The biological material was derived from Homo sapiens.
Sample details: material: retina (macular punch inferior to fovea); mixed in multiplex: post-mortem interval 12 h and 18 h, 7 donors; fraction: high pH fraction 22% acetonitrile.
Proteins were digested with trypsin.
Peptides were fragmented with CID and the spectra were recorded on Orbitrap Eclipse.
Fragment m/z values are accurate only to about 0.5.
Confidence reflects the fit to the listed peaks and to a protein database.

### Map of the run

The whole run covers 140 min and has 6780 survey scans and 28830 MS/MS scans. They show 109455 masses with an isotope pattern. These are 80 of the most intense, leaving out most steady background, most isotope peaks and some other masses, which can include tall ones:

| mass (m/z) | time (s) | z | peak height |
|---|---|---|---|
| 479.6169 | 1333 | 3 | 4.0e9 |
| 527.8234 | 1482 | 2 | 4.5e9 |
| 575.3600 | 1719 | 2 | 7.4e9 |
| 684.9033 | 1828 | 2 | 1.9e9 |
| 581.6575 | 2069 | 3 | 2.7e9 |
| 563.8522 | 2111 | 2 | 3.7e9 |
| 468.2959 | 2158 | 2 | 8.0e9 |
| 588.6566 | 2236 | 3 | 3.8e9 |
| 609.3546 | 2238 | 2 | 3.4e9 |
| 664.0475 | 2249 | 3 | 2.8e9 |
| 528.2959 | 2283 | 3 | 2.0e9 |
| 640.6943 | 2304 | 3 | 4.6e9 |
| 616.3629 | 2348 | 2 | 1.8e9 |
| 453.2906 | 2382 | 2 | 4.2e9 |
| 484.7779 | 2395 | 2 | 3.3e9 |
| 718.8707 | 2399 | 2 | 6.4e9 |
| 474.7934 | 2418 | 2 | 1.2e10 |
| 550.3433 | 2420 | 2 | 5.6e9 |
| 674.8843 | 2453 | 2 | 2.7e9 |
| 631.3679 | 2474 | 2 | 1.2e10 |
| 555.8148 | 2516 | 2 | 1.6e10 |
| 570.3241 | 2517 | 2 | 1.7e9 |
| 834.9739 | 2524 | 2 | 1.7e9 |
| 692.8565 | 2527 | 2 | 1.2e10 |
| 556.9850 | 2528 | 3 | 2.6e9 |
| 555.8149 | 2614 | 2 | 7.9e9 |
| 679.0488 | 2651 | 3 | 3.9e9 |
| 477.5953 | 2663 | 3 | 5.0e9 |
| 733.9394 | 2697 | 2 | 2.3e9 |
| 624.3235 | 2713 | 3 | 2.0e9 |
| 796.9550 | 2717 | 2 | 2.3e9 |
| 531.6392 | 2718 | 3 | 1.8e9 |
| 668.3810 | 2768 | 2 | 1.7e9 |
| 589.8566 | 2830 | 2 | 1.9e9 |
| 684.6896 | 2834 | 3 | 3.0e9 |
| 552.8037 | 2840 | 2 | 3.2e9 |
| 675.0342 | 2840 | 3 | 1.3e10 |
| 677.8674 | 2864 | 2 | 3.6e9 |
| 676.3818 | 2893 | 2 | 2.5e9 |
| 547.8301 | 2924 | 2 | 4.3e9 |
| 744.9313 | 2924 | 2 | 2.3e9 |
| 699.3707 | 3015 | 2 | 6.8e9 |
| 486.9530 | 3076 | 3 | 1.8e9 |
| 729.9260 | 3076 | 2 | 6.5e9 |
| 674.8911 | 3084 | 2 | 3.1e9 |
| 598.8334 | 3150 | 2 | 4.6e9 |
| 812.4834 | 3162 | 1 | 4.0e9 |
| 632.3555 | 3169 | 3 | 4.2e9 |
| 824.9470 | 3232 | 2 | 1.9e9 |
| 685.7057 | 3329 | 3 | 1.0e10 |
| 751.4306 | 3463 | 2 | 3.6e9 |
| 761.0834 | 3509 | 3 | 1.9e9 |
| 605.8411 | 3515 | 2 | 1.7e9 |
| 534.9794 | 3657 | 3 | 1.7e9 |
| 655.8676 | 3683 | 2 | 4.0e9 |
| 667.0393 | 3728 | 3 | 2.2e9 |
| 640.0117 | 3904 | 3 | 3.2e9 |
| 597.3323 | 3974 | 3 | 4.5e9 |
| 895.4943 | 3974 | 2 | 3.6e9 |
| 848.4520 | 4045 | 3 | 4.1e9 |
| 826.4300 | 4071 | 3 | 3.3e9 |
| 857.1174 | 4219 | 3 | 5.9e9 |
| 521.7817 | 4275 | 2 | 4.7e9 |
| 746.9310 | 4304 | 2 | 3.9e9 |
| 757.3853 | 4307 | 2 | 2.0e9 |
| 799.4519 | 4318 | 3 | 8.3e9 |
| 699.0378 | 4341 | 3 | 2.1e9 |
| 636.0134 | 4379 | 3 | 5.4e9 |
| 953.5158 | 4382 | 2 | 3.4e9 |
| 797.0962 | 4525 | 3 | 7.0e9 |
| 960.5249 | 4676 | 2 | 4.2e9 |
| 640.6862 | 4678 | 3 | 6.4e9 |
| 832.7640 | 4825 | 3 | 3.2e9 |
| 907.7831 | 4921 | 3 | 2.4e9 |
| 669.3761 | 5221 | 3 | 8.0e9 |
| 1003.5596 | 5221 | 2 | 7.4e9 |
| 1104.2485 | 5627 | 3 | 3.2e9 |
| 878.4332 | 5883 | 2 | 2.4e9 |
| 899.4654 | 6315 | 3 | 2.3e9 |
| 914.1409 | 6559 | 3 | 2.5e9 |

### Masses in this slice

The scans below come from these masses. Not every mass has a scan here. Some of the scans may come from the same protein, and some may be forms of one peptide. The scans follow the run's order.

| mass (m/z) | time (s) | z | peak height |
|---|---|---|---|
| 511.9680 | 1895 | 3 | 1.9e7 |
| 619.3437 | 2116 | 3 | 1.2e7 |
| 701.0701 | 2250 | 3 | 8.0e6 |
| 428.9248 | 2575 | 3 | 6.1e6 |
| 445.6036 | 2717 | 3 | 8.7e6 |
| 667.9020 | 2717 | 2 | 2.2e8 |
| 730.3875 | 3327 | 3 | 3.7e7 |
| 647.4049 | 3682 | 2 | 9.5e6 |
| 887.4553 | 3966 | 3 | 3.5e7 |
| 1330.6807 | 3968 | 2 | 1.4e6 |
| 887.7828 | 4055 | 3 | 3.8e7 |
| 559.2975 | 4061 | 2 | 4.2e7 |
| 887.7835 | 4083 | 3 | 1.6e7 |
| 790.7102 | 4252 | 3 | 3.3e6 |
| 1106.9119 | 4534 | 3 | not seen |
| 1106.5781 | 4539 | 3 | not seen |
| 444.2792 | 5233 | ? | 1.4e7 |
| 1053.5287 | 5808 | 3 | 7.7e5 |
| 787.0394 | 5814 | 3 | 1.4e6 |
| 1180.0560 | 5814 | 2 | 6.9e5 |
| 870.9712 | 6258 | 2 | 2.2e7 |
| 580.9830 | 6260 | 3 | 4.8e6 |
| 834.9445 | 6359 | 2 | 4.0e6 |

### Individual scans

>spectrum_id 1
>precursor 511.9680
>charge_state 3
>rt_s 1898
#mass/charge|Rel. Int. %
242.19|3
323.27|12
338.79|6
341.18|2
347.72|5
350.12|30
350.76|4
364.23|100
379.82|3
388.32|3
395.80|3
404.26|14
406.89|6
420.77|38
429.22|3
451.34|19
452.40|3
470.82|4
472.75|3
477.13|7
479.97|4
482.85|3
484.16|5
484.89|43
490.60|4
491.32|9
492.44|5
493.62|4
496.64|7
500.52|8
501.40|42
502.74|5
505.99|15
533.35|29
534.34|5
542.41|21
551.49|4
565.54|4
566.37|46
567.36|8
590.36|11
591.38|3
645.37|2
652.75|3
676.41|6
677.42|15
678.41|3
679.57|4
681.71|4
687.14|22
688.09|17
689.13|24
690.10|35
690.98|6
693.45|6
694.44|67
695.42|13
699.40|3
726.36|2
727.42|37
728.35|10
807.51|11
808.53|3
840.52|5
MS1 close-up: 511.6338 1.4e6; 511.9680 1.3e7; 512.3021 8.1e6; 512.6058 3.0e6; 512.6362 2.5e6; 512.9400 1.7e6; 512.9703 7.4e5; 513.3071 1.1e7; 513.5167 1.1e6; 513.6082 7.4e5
Assigned peaks:
451.34	y1 +K(tmtpro)
566.37	y2 +D
694.44	y3 +Q
807.51	y4 +I
472.75	y5 2+ +H
501.40	y6 2+ +G
533.35	b2 +(tmtpro)-VE
590.36	b3 +G
727.42	b4 +H
364.23	b4 2+
840.52	b5 +I
420.77	b5 2+
484.89	b6 2+ +Q
542.41	b7 2+ +D
676.41	y3-H2O
677.42	y3-NH3
404.26	b1 or y4 2+
505.99	prec-H2O 3+
452.40	y1 isotope
534.34	b2 isotope
567.36	y2 isotope
591.38	b3 isotope
678.41	y3-NH3 isotope
695.42	y3 isotope
728.35	b4 isotope
808.53	y4 isotope
Possible peptides:
- (tmtpro)-VEGHIQDK(tmtpro) (99%)
Protein: Oxysterol-binding protein-related protein 2 (OSBPL2, Q9H1P3)

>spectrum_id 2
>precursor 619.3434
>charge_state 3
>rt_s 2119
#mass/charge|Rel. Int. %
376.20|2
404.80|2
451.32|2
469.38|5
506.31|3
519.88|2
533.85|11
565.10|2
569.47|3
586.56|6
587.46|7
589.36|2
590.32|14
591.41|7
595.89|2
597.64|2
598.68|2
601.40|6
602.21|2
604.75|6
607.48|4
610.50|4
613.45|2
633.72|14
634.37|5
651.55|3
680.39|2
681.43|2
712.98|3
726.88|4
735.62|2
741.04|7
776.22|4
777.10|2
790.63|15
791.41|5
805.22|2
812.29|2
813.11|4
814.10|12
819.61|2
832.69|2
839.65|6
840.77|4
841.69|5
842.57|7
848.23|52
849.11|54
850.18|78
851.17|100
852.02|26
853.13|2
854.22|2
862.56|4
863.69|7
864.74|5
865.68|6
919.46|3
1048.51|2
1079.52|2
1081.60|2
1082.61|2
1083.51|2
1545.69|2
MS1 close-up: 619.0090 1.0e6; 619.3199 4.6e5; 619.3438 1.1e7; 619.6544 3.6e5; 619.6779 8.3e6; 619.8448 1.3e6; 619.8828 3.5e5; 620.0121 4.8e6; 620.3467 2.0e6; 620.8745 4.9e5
Assigned peaks:
590.32	y4
919.46	y7 +EAE
1048.51	y8 +E
741.04	y9 2+ +K(tmtpro)
404.80	b2 2+ +(tmtpro)-AK(tmtpro)
469.38	b3 2+ +E
533.85	b4 2+ +E
569.47	b5 2+ +A
633.72	b6 2+ +E
726.88	b7 2+ +W
841.69	b9 2+ +QT
790.63	b2-H2O or y6
613.45	prec-H2O 3+
591.41	y4 isotope
Possible peptides:
- (tmtpro)-AK(tmtpro)EEAEWQTR (90%)
Protein: Oxysterol-binding protein-related protein 2 (OSBPL2, Q9H1P3)

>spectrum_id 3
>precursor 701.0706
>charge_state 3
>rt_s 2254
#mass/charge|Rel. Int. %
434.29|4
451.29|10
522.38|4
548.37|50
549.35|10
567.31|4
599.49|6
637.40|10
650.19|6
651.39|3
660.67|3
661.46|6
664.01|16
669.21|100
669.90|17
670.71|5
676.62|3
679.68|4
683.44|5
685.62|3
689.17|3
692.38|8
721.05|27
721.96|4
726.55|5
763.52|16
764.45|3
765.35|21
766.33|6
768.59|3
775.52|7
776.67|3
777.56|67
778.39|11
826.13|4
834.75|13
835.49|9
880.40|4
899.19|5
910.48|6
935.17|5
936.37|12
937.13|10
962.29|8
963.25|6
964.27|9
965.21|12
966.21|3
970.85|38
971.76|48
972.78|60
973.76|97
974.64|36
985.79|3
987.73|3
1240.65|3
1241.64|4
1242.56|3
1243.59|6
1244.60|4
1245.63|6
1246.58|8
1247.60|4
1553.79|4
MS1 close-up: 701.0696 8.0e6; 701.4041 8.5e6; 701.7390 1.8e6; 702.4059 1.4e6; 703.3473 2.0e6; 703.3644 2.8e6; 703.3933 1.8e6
Assigned peaks:
451.29	y1 +K(tmtpro)
548.37	y2 +P
661.46	y3 +L
775.52	y4 +N
669.21	y6 2+ +K(tmtpro)E
726.55	y7 2+ +D
834.75	y9 2+ +SE
650.19	b3 +(tmtpro)-ESE
765.35	b4 +D
599.49	b5 2+ +K(tmtpro)
664.01	b6 2+ +E
721.05	b7 2+ +N
1553.79	b8 +L
777.56	b8 2+
549.35	y2 isotope
651.39	b3 isotope
766.33	b4 isotope
776.67	y4 isotope
Possible peptides:
- (tmtpro)-ESEDK(tmtpro)ENLPK(tmtpro) (99%)
Protein: Serine/threonine-protein phosphatase 4 regulatory subunit 3B (PPP4R3B, Q5MIZ7)

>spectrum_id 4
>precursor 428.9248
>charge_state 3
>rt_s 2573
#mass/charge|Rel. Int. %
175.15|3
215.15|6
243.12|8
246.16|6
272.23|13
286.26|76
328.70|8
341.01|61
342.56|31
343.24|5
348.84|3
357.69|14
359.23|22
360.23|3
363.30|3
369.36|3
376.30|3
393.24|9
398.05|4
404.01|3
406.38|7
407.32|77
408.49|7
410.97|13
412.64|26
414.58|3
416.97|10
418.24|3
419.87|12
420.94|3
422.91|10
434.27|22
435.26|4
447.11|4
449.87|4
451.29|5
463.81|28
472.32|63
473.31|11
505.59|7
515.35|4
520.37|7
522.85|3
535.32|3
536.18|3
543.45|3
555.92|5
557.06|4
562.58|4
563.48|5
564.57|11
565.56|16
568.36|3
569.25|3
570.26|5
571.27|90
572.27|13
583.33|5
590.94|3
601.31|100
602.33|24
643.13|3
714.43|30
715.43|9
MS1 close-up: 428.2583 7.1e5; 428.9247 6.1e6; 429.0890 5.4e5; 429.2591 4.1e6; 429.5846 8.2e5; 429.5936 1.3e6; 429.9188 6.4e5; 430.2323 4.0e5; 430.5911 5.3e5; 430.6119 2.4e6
Assigned peaks:
175.15	y1 +R
246.16	y2 +A
359.23	y3 +L
472.32	y4 +L
601.31	y5 +E
714.43	y6 +L
357.69	y6 2+
434.27	b1 +(tmtpro)-E
571.27	b2 +H
286.26	b2 2+
342.56	b3 2+ +L
407.32	b4 2+ +E
463.81	b5 2+ +L
520.37	b6 2+ +L
422.91	prec-H2O 3+
360.23	y3 isotope
435.26	b1 isotope
473.31	y4 isotope
572.27	b2 isotope
602.33	y5 isotope
715.43	y6 isotope
Possible peptides:
- (tmtpro)-EHLELLAR (99%)
Protein: Phospholipid-transporting ATPase ABCA7 (ABCA7, Q8IZY2)

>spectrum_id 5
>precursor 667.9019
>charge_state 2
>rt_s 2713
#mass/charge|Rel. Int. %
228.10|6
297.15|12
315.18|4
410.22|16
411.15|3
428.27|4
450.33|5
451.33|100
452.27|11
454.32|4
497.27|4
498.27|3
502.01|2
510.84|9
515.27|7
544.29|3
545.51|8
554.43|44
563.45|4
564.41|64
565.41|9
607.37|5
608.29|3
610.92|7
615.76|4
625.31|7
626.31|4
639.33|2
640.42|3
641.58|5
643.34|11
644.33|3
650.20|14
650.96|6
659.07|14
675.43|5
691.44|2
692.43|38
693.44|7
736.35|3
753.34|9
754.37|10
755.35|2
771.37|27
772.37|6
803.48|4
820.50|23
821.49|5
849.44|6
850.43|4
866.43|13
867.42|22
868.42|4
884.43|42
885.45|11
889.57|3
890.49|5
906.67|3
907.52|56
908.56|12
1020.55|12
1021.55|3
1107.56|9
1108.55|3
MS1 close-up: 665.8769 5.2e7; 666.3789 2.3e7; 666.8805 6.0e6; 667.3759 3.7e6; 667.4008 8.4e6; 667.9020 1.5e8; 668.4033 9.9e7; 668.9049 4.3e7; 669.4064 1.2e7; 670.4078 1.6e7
Assigned peaks:
451.33	y1 +K(tmtpro)
564.41	y2 +L
692.43	y3 +Q
820.50	y4 +Q
907.52	y5 +S
454.32	y5 2+
1020.55	y6 +L
510.84	y6 2+
1107.56	y7 +S
554.43	y7 2+
610.92	y8 2+ +L
228.10	b2 +NL
315.18	b3 +S
428.27	b4 +L
515.27	b5 +S
643.34	b6 +Q
771.37	b7 +Q
884.43	b8 +L
675.43	y3-NH3
803.48	y4-NH3
889.57	y5-H2O
890.49	y5-NH3
545.51	y7-H2O 2+
297.15	b3-H2O
410.22	b4-H2O
497.27	b5-H2O
625.31	b6-H2O
753.34	b7-H2O
754.37	b7-NH3
866.43	b8-H2O
867.42	b8-NH3
659.07	prec-H2O 2+
452.27	y1 isotope
565.41	y2 isotope
644.33	b6 isotope
693.44	y3 isotope
755.35	b7-NH3 isotope
772.37	b7 isotope
821.49	y4 isotope
868.42	b8-NH3 isotope
885.45	b8 isotope
908.56	y5 isotope
1021.55	y6 isotope
1108.55	y7 isotope
Possible peptides:
- NLSLSQQLK(tmtpro) (99%)
Protein: Phosphopentomutase (PGM2, Q96G03)

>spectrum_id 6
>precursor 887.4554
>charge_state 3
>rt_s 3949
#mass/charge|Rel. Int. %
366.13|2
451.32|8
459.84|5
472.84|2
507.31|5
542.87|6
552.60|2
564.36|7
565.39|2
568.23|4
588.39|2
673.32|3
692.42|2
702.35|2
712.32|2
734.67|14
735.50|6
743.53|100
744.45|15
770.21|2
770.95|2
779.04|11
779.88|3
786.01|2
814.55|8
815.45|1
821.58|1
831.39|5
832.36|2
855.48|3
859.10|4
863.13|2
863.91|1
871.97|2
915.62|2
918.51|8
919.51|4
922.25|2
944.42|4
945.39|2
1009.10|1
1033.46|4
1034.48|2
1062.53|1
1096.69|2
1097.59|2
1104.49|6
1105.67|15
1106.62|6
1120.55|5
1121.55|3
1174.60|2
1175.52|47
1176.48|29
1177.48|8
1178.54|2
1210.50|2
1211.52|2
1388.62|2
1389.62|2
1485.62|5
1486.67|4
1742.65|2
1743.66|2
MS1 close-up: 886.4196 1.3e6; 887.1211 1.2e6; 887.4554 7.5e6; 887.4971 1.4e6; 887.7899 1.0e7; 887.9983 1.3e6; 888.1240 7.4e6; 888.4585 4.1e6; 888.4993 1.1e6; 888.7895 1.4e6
Assigned peaks:
451.32	y1 +K(tmtpro)
564.36	y2 +L
692.42	y3 +Q
918.51	y5 +PE
459.84	y5 2+
1033.46	y6 +D
1120.55	y7 +S
1388.62	y10 +PGN
1485.62	y11 +P
743.53	y11 2+
779.04	y12 2+ +A
859.10	y13 2+ +C(cam)
915.62	y14 2+ +L
702.35	b3 +(tmtpro)-YYA
831.39	b4 +E
944.42	b5 +L
1104.49	b6 +C(cam)
1175.52	b7 +A
814.55	b12 2+
1742.65	b13 +D
1105.67	b17 2+
734.67	y11-H2O 2+ or y11-NH3 2+
565.39	y2 isotope
832.36	b4 isotope
919.51	y5 isotope
945.39	b5 isotope
1034.48	y6 isotope
1121.55	y7 isotope
1176.48	b7 isotope
1389.62	y10 isotope
1486.67	y11 isotope
1743.66	b13 isotope
Possible peptides:
- (tmtpro)-YYAELC(cam)APPGNSDPEQLK(tmtpro) (99%)
Protein: Phosphopentomutase (PGM2, Q96G03)

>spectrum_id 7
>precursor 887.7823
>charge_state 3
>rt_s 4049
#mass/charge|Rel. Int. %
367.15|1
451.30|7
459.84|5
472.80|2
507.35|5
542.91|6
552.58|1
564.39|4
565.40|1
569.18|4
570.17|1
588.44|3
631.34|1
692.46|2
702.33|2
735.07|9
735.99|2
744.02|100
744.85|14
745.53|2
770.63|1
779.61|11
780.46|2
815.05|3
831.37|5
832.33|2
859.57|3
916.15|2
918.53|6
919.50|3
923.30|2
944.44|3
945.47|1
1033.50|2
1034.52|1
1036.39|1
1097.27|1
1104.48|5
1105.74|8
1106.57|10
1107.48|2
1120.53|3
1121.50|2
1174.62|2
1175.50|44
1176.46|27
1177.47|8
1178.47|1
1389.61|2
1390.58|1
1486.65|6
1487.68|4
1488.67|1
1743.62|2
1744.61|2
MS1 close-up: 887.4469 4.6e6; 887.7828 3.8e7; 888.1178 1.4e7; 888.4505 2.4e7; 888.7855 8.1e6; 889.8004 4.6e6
Relative to scan 6, this peptide measures about 0.98 Da heavier. Recurring here: that scan's y1, y2, y5, y5 2+, y6, y7, y11 2+ and y13 2+.
Assigned peaks:
451.30	y1 +K(tmtpro)
564.39	y2 +L
918.53	y5 +PEQ
459.84	y5 2+
1033.50	y6 +D
1120.53	y7 +S
1486.65	y11
744.02	y11 2+
779.61	y12 2+ +A
859.57	y13 2+ +C(cam)
702.33	b3 +(tmtpro)-YYA
831.37	b4 +E
944.44	b5 +L
472.80	b5 2+
1104.48	b6 +C(cam)
1175.50	b7 +A
815.05	b12 2+
1743.62	b13 +D
735.07	y11-H2O 2+
565.40	y2 isotope
832.33	b4 isotope
919.50	y5 isotope
945.47	b5 isotope
1034.52	y6 isotope
1121.50	y7 isotope
1176.46	b7 isotope
1487.68	y11 isotope
1744.61	b13 isotope
Possible peptides:
- (tmtpro)-YYAELC(cam)APPGN(deam)SDPEQLK(tmtpro) (85%)
Protein: Phosphopentomutase (PGM2, Q96G03)

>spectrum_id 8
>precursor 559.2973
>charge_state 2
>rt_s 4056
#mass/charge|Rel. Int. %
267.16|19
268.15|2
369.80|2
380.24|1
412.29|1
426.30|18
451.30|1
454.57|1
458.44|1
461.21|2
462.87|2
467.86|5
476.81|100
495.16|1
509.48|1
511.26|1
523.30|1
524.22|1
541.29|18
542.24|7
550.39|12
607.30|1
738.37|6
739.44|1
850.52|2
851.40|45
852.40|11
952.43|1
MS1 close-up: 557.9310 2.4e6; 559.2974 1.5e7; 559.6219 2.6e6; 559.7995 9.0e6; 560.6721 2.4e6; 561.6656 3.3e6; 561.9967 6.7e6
Assigned peaks:
267.16	y2 +TF
380.24	y3 +I
738.37	b4
851.40	b5 +I
461.21	b2-H2O
550.39	prec-H2O 2+
739.44	b4 isotope
852.40	b5 isotope
Possible peptides:
- (tmtpro)-SSQMITF (99%)
Protein: Phosphopentomutase (PGM2, Q96G03)

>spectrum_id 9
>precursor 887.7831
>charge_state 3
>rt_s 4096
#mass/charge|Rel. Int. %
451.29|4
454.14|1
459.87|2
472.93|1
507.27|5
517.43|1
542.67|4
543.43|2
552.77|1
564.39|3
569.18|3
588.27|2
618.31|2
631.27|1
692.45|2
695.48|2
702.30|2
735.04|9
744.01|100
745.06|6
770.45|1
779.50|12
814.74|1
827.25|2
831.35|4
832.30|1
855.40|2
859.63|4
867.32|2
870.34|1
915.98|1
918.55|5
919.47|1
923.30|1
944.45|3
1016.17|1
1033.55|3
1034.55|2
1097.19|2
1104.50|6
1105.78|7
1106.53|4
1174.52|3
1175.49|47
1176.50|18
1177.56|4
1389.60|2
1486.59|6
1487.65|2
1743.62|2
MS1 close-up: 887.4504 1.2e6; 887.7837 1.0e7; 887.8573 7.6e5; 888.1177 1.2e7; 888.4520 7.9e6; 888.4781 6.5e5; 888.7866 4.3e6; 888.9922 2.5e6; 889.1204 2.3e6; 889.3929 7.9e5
The same precursor as scan 7. Recurring here: scan 7's y2, y5, y5 2+, y6, y11, y11 2+, y12 2+ and y13 2+.
Assigned peaks:
451.29	y1 +K(tmtpro)
564.39	y2 +L
692.45	y3 +Q
918.55	y5 +PE
459.87	y5 2+
1033.55	y6 +D
1389.60	y10
1486.59	y11 +P
744.01	y11 2+
779.50	y12 2+ +A
859.63	y13 2+ +C(cam)
631.27	b2 +(tmtpro)-YY
702.30	b3 +A
831.35	b4 +E
944.45	b5 +L
1104.50	b6 +C(cam)
1175.49	b7 +A
735.04	y11-H2O 2+
832.30	b4 isotope
919.47	y5 isotope
1034.55	y6 isotope
1176.50	b7 isotope
1487.65	y11 isotope
Possible peptides:
- (tmtpro)-YYAELC(cam)APPGN(deam)SDPEQLK(tmtpro) (90%)
Protein: Phosphopentomutase (PGM2, Q96G03)

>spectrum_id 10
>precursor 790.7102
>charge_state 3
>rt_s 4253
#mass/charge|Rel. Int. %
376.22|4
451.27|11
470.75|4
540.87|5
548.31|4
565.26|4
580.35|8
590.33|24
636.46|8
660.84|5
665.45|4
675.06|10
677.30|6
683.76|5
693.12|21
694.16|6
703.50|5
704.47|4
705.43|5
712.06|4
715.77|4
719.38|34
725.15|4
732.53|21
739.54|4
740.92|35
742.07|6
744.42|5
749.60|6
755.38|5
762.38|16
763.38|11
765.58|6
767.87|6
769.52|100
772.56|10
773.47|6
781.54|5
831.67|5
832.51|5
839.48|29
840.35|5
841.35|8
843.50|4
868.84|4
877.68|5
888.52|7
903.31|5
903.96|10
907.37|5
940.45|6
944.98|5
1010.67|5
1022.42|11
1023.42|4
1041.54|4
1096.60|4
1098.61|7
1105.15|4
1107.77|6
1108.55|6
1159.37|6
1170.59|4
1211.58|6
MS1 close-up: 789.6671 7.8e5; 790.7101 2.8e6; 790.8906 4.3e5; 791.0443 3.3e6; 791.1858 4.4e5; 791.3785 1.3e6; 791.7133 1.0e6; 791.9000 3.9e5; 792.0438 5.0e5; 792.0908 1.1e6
Assigned peaks:
693.12	y5
907.37	y7 +VD
1022.42	y8 +D
1159.37	y9 +H
580.35	y9 2+
665.45	y11 2+ +GL
715.77	y12 2+ +T
841.35	b4
940.45	b5 +V
1041.54	b6 +T
1211.58	b8 +GL
675.06	b9 2+ +H
732.53	b10 2+ +D
839.48	b12 2+ +VD
694.16	y5 isotope
Possible peptides:
- (tmtpro)-EMFEVTGLHDVDQGWM(ox)R (99%)
Protein: Chitinase domain-containing protein 1 (CHID1, Q9BWS9)

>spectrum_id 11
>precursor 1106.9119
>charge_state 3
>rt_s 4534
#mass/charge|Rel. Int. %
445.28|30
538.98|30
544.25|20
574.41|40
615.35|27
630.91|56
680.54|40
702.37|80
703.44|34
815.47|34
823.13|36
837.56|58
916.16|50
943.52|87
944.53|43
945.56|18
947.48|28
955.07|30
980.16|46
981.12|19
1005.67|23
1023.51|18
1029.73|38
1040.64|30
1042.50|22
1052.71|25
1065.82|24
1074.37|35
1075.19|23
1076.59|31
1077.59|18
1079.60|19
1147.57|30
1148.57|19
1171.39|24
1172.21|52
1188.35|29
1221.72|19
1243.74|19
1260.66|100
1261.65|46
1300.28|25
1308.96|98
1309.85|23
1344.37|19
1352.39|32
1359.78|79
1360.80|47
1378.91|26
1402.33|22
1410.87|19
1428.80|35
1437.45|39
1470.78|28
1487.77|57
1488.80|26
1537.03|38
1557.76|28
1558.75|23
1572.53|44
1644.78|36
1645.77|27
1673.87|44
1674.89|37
Assigned peaks:
445.28	y4
544.25	y5 +V
615.35	y6 +A
702.37	y7 +S
815.47	y8 +L
943.52	y9 +Q
1470.78	y14
1557.76	y15 +S
1644.78	y16 +S
823.13	y16 2+
916.16	y18 2+ +N(deam)A
980.16	y19 2+ +Q
1029.73	y20 2+ +V
947.48	b6
1076.59	b7 +E
538.98	b7 2+
1147.57	b8 +A
1260.66	b9 +I
1359.78	b10 +V
1487.77	b11 +Q
1673.87	b13 +N(deam)A
1188.35	b20 2+
1308.96	b22 2+ +QL
1352.39	b23 2+ +S
1437.45	b25 2+ +AV
1537.03	b27 2+ +QA
1572.53	b28 2+ +A
1378.91	b24-H2O 2+
703.44	y7 isotope
944.53	y9 isotope
1077.59	b7 isotope
1148.57	b8 isotope
1261.65	b9 isotope
1360.80	b10 isotope
1488.80	b11 isotope
1558.75	y15 isotope
1645.77	y16 isotope
1674.89	b13 isotope
Possible peptides:
- (tmtpro)-VQNTSLEAIVQN(deam)ASSDNQGIQLSAVQAAR as its M+1 isotope (75%)
Protein: Importin subunit alpha-3 (KPNA4, O00629), if the peptide is right

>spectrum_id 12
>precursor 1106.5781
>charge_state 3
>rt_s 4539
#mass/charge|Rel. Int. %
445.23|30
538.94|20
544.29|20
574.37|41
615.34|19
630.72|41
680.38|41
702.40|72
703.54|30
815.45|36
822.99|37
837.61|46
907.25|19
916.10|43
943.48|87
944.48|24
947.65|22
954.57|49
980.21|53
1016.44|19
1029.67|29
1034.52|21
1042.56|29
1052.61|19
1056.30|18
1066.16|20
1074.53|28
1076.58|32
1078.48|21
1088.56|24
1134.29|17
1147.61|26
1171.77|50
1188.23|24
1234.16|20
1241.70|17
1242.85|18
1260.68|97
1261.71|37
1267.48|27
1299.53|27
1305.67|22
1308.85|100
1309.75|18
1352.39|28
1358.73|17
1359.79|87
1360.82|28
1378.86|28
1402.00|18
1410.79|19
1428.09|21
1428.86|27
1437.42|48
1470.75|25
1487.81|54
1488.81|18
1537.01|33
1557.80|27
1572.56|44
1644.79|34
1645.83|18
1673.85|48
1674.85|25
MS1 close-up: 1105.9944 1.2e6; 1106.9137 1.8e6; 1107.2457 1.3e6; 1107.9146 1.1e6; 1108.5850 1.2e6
Assigned peaks:
445.23	y4
544.29	y5 +V
615.34	y6 +A
702.40	y7 +S
815.45	y8 +L
943.48	y9 +Q
1241.70	y12 +QGI
1470.75	y14 +DN
1557.80	y15 +S
1644.79	y16 +S
822.99	y16 2+
916.10	y18 2+ +N(deam)A
980.21	y19 2+ +Q
1029.67	y20 2+ +V
1242.85	y24 2+
947.65	b6
1076.58	b7 +E
538.94	b7 2+
1147.61	b8 +A
1260.68	b9 +I
1359.79	b10 +V
1487.81	b11 +Q
1673.85	b13 +N(deam)A
837.61	b13 2+
1188.23	b20 2+
1308.85	b22 2+ +QL
1352.39	b23 2+ +S
1437.42	b25 2+ +AV
1537.01	b27 2+ +QA
1572.56	b28 2+ +A
1378.86	b24-H2O 2+
703.54	y7 isotope
944.48	y9 isotope
1261.71	b9 isotope
1360.82	b10 isotope
1488.81	b11 isotope
1645.83	y16 isotope
1674.85	b13 isotope
Possible peptides:
- (tmtpro)-VQNTSLEAIVQN(deam)ASSDNQGIQLSAVQAAR (65%)
- (tmtpro)-VQNTSLEAIVQ(deam)NASSDNQGIQLSAVQAAR (25%)
The fragments leave the site open.
Protein: Importin subunit alpha-3 (KPNA4, O00629)

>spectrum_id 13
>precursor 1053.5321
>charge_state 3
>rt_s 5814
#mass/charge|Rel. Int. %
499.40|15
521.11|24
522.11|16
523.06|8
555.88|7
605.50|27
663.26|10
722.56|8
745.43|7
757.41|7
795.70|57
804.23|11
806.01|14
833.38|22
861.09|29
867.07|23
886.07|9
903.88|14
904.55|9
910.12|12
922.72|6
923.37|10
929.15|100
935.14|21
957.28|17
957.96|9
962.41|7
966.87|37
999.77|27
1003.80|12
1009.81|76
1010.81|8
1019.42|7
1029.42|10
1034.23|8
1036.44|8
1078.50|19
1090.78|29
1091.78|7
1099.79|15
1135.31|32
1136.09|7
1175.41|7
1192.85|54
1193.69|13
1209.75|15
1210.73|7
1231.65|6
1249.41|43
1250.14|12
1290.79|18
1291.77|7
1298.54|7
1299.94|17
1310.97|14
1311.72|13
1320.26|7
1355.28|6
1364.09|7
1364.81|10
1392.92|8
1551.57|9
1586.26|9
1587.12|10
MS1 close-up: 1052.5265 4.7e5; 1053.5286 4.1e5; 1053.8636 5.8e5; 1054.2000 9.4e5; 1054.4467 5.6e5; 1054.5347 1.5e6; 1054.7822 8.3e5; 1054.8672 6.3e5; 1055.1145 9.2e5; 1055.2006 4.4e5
Assigned peaks: no ion series assigned
Possible peptides: no reliable match

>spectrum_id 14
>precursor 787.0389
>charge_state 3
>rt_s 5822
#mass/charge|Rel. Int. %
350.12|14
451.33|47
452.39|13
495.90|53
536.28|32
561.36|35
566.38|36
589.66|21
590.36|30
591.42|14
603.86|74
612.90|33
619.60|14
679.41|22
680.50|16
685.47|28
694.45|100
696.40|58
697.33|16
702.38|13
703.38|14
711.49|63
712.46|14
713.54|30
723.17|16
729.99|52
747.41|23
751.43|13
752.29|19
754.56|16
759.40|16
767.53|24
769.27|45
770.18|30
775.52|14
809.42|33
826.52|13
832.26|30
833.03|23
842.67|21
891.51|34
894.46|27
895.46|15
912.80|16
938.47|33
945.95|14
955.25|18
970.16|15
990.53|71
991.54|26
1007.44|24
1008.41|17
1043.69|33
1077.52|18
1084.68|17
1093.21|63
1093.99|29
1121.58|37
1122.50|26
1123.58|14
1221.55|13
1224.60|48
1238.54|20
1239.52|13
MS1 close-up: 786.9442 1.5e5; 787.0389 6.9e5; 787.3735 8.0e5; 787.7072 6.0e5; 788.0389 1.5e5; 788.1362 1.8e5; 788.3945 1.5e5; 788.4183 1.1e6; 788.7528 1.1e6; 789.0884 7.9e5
Assigned peaks:
536.28	y4
696.40	y5 +C(cam)
809.42	y6 +L
938.47	y7 +E
1238.54	y10 +GNE
685.47	y11 2+ +M
590.36	b3 +(tmtpro)-DGI
891.51	b5 +WD
990.53	b6 +V
1121.58	b7 +M
711.49	b10 2+ +GNE
832.26	b12 2+ +EL
970.16	b14 2+ +C(cam)D
1043.69	b15 2+ +F
1093.21	b16 2+ +V
1221.55	y10-NH3
702.38	b10-H2O 2+
697.33	y5 isotope
991.54	b6 isotope
1122.50	b7 isotope
1239.52	y10 isotope
Possible peptides:
- (tmtpro)-DGIWDVMGNEELC(cam)DFVR (99%)
Protein: Protein phosphatase 1A (PPM1A, P35813)

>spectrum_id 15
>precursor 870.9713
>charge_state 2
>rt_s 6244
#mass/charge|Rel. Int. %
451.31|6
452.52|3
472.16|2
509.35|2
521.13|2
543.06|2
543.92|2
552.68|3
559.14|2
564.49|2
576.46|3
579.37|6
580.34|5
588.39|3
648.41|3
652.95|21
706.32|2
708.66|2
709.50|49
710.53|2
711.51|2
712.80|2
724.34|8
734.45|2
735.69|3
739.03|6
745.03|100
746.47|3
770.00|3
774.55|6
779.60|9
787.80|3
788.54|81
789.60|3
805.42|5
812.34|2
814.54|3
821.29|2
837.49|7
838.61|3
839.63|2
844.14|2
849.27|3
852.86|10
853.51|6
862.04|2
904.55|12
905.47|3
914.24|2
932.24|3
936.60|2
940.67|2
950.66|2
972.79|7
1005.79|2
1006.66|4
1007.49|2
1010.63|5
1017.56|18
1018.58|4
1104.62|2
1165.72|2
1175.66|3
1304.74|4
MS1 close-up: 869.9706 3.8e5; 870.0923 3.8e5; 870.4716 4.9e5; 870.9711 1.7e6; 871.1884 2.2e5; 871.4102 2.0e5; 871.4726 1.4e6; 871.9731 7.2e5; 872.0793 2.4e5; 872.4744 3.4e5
Assigned peaks:
724.34	y7
837.49	y8 +I
1165.72	y12
576.46	b3 +(tmtpro)-DGV
734.45	b5 +SA
805.42	b6 +A
904.55	b7 +V
1017.56	b8 +I
1104.62	b9 +S
1175.66	b10 +A
1304.74	b11 +E
862.04	prec-H2O 2+
838.61	y8 isotope
905.47	b7 isotope
1018.58	b8 isotope
Possible peptides:
- (tmtpro)-DGVSAAVISAELASF (90%)
Protein: Phosphopentomutase (PGM2, Q96G03)

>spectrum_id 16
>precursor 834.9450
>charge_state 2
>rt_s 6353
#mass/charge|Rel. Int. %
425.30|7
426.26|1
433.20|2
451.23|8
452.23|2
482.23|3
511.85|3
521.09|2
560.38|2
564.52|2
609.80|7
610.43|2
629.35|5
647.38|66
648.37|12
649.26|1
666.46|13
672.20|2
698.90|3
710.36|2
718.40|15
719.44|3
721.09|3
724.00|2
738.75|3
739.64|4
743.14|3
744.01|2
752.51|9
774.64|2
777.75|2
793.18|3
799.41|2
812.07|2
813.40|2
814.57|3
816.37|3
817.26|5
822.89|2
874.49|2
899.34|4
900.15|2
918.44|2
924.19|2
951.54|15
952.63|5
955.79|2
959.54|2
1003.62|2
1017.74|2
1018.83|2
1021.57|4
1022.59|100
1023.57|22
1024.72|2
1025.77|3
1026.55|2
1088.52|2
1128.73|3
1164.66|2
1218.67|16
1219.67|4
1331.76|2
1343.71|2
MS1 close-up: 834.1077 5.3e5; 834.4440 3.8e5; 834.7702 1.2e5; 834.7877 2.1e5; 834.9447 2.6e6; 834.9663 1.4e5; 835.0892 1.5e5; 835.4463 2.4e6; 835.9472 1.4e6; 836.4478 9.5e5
Assigned peaks:
451.23	y4
647.38	y6 +PV
718.40	y7 +A
959.54	y9 +QL
710.36	b3 +(tmtpro)-EFE
951.54	b5 +QL
1022.59	b6 +A
1218.67	b8 +PV
1331.76	b9 +L
629.35	y6-H2O
452.23	y4 isotope
648.37	y6 isotope
719.44	y7 isotope
952.63	b5 isotope
1023.57	b6 isotope
1219.67	b8 isotope
Possible peptides:
- (tmtpro)-EFEQLAPVLDGF (99%)
Protein: Chitinase domain-containing protein 1 (CHID1, Q9BWS9)

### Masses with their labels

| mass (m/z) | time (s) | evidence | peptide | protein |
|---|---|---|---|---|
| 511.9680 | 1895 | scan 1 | (tmtpro)-VEGHIQDK(tmtpro) | OSBPL2 |
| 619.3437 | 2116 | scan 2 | (tmtpro)-AK(tmtpro)EEAEWQTR | OSBPL2 |
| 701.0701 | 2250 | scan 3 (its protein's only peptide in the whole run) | (tmtpro)-ESEDK(tmtpro)ENLPK(tmtpro) | PPP4R3B (rests on one peptide) |
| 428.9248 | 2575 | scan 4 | (tmtpro)-EHLELLAR | ABCA7 |
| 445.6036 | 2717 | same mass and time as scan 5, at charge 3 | NLSLSQQLK(tmtpro) | PGM2 |
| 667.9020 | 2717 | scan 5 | NLSLSQQLK(tmtpro) | PGM2 |
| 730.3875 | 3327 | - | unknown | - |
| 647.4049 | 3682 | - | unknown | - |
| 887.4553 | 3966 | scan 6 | (tmtpro)-YYAELC(cam)APPGNSDPEQLK(tmtpro) | PGM2 |
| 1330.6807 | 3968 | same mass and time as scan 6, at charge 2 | (tmtpro)-YYAELC(cam)APPGNSDPEQLK(tmtpro) | PGM2 |
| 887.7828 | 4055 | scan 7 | (tmtpro)-YYAELC(cam)APPGN(deam)SDPEQLK(tmtpro) | PGM2 |
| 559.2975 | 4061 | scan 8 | (tmtpro)-SSQMITF | PGM2 |
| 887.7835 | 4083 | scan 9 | (tmtpro)-YYAELC(cam)APPGN(deam)SDPEQLK(tmtpro) | PGM2 |
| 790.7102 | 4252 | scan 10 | (tmtpro)-EMFEVTGLHDVDQGWM(ox)R | CHID1 |
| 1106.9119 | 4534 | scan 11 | (tmtpro)-VQNTSLEAIVQN(deam)ASSDNQGIQLSAVQAAR as its M+1 isotope (uncertain) | KPNA4, if the peptide is right |
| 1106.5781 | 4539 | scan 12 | (tmtpro)-VQNTSLEAIVQN(deam)ASSDNQGIQLSAVQAAR (site uncertain) | KPNA4 |
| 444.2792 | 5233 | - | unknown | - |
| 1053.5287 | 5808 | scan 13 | unknown | - |
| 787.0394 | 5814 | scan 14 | (tmtpro)-DGIWDVMGNEELC(cam)DFVR | PPM1A |
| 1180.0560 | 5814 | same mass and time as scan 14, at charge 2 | (tmtpro)-DGIWDVMGNEELC(cam)DFVR | PPM1A |
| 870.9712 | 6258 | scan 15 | (tmtpro)-DGVSAAVISAELASF | PGM2 |
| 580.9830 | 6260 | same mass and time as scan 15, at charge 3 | (tmtpro)-DGVSAAVISAELASF | PGM2 |
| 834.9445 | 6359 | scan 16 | (tmtpro)-EFEQLAPVLDGF | CHID1 |

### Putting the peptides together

- Scans 1 and 2: 2 peptides of Oxysterol-binding protein-related protein 2 (OSBPL2, Q9H1P3). These scans cover residues 283-290 and 438-447 of its 480 residues.
- Scans 5, 6, 7, 8, 9 and 15: 4 peptides of Phosphopentomutase (PGM2, Q96G03). These scans cover residues 439-453, 458-466, 541-547 and 568-585 of its 612 residues.
- Scans 10 and 16: 2 peptides of Chitinase domain-containing protein 1 (CHID1, Q9BWS9). These scans cover residues 119-135 and 245-256 of its 393 residues.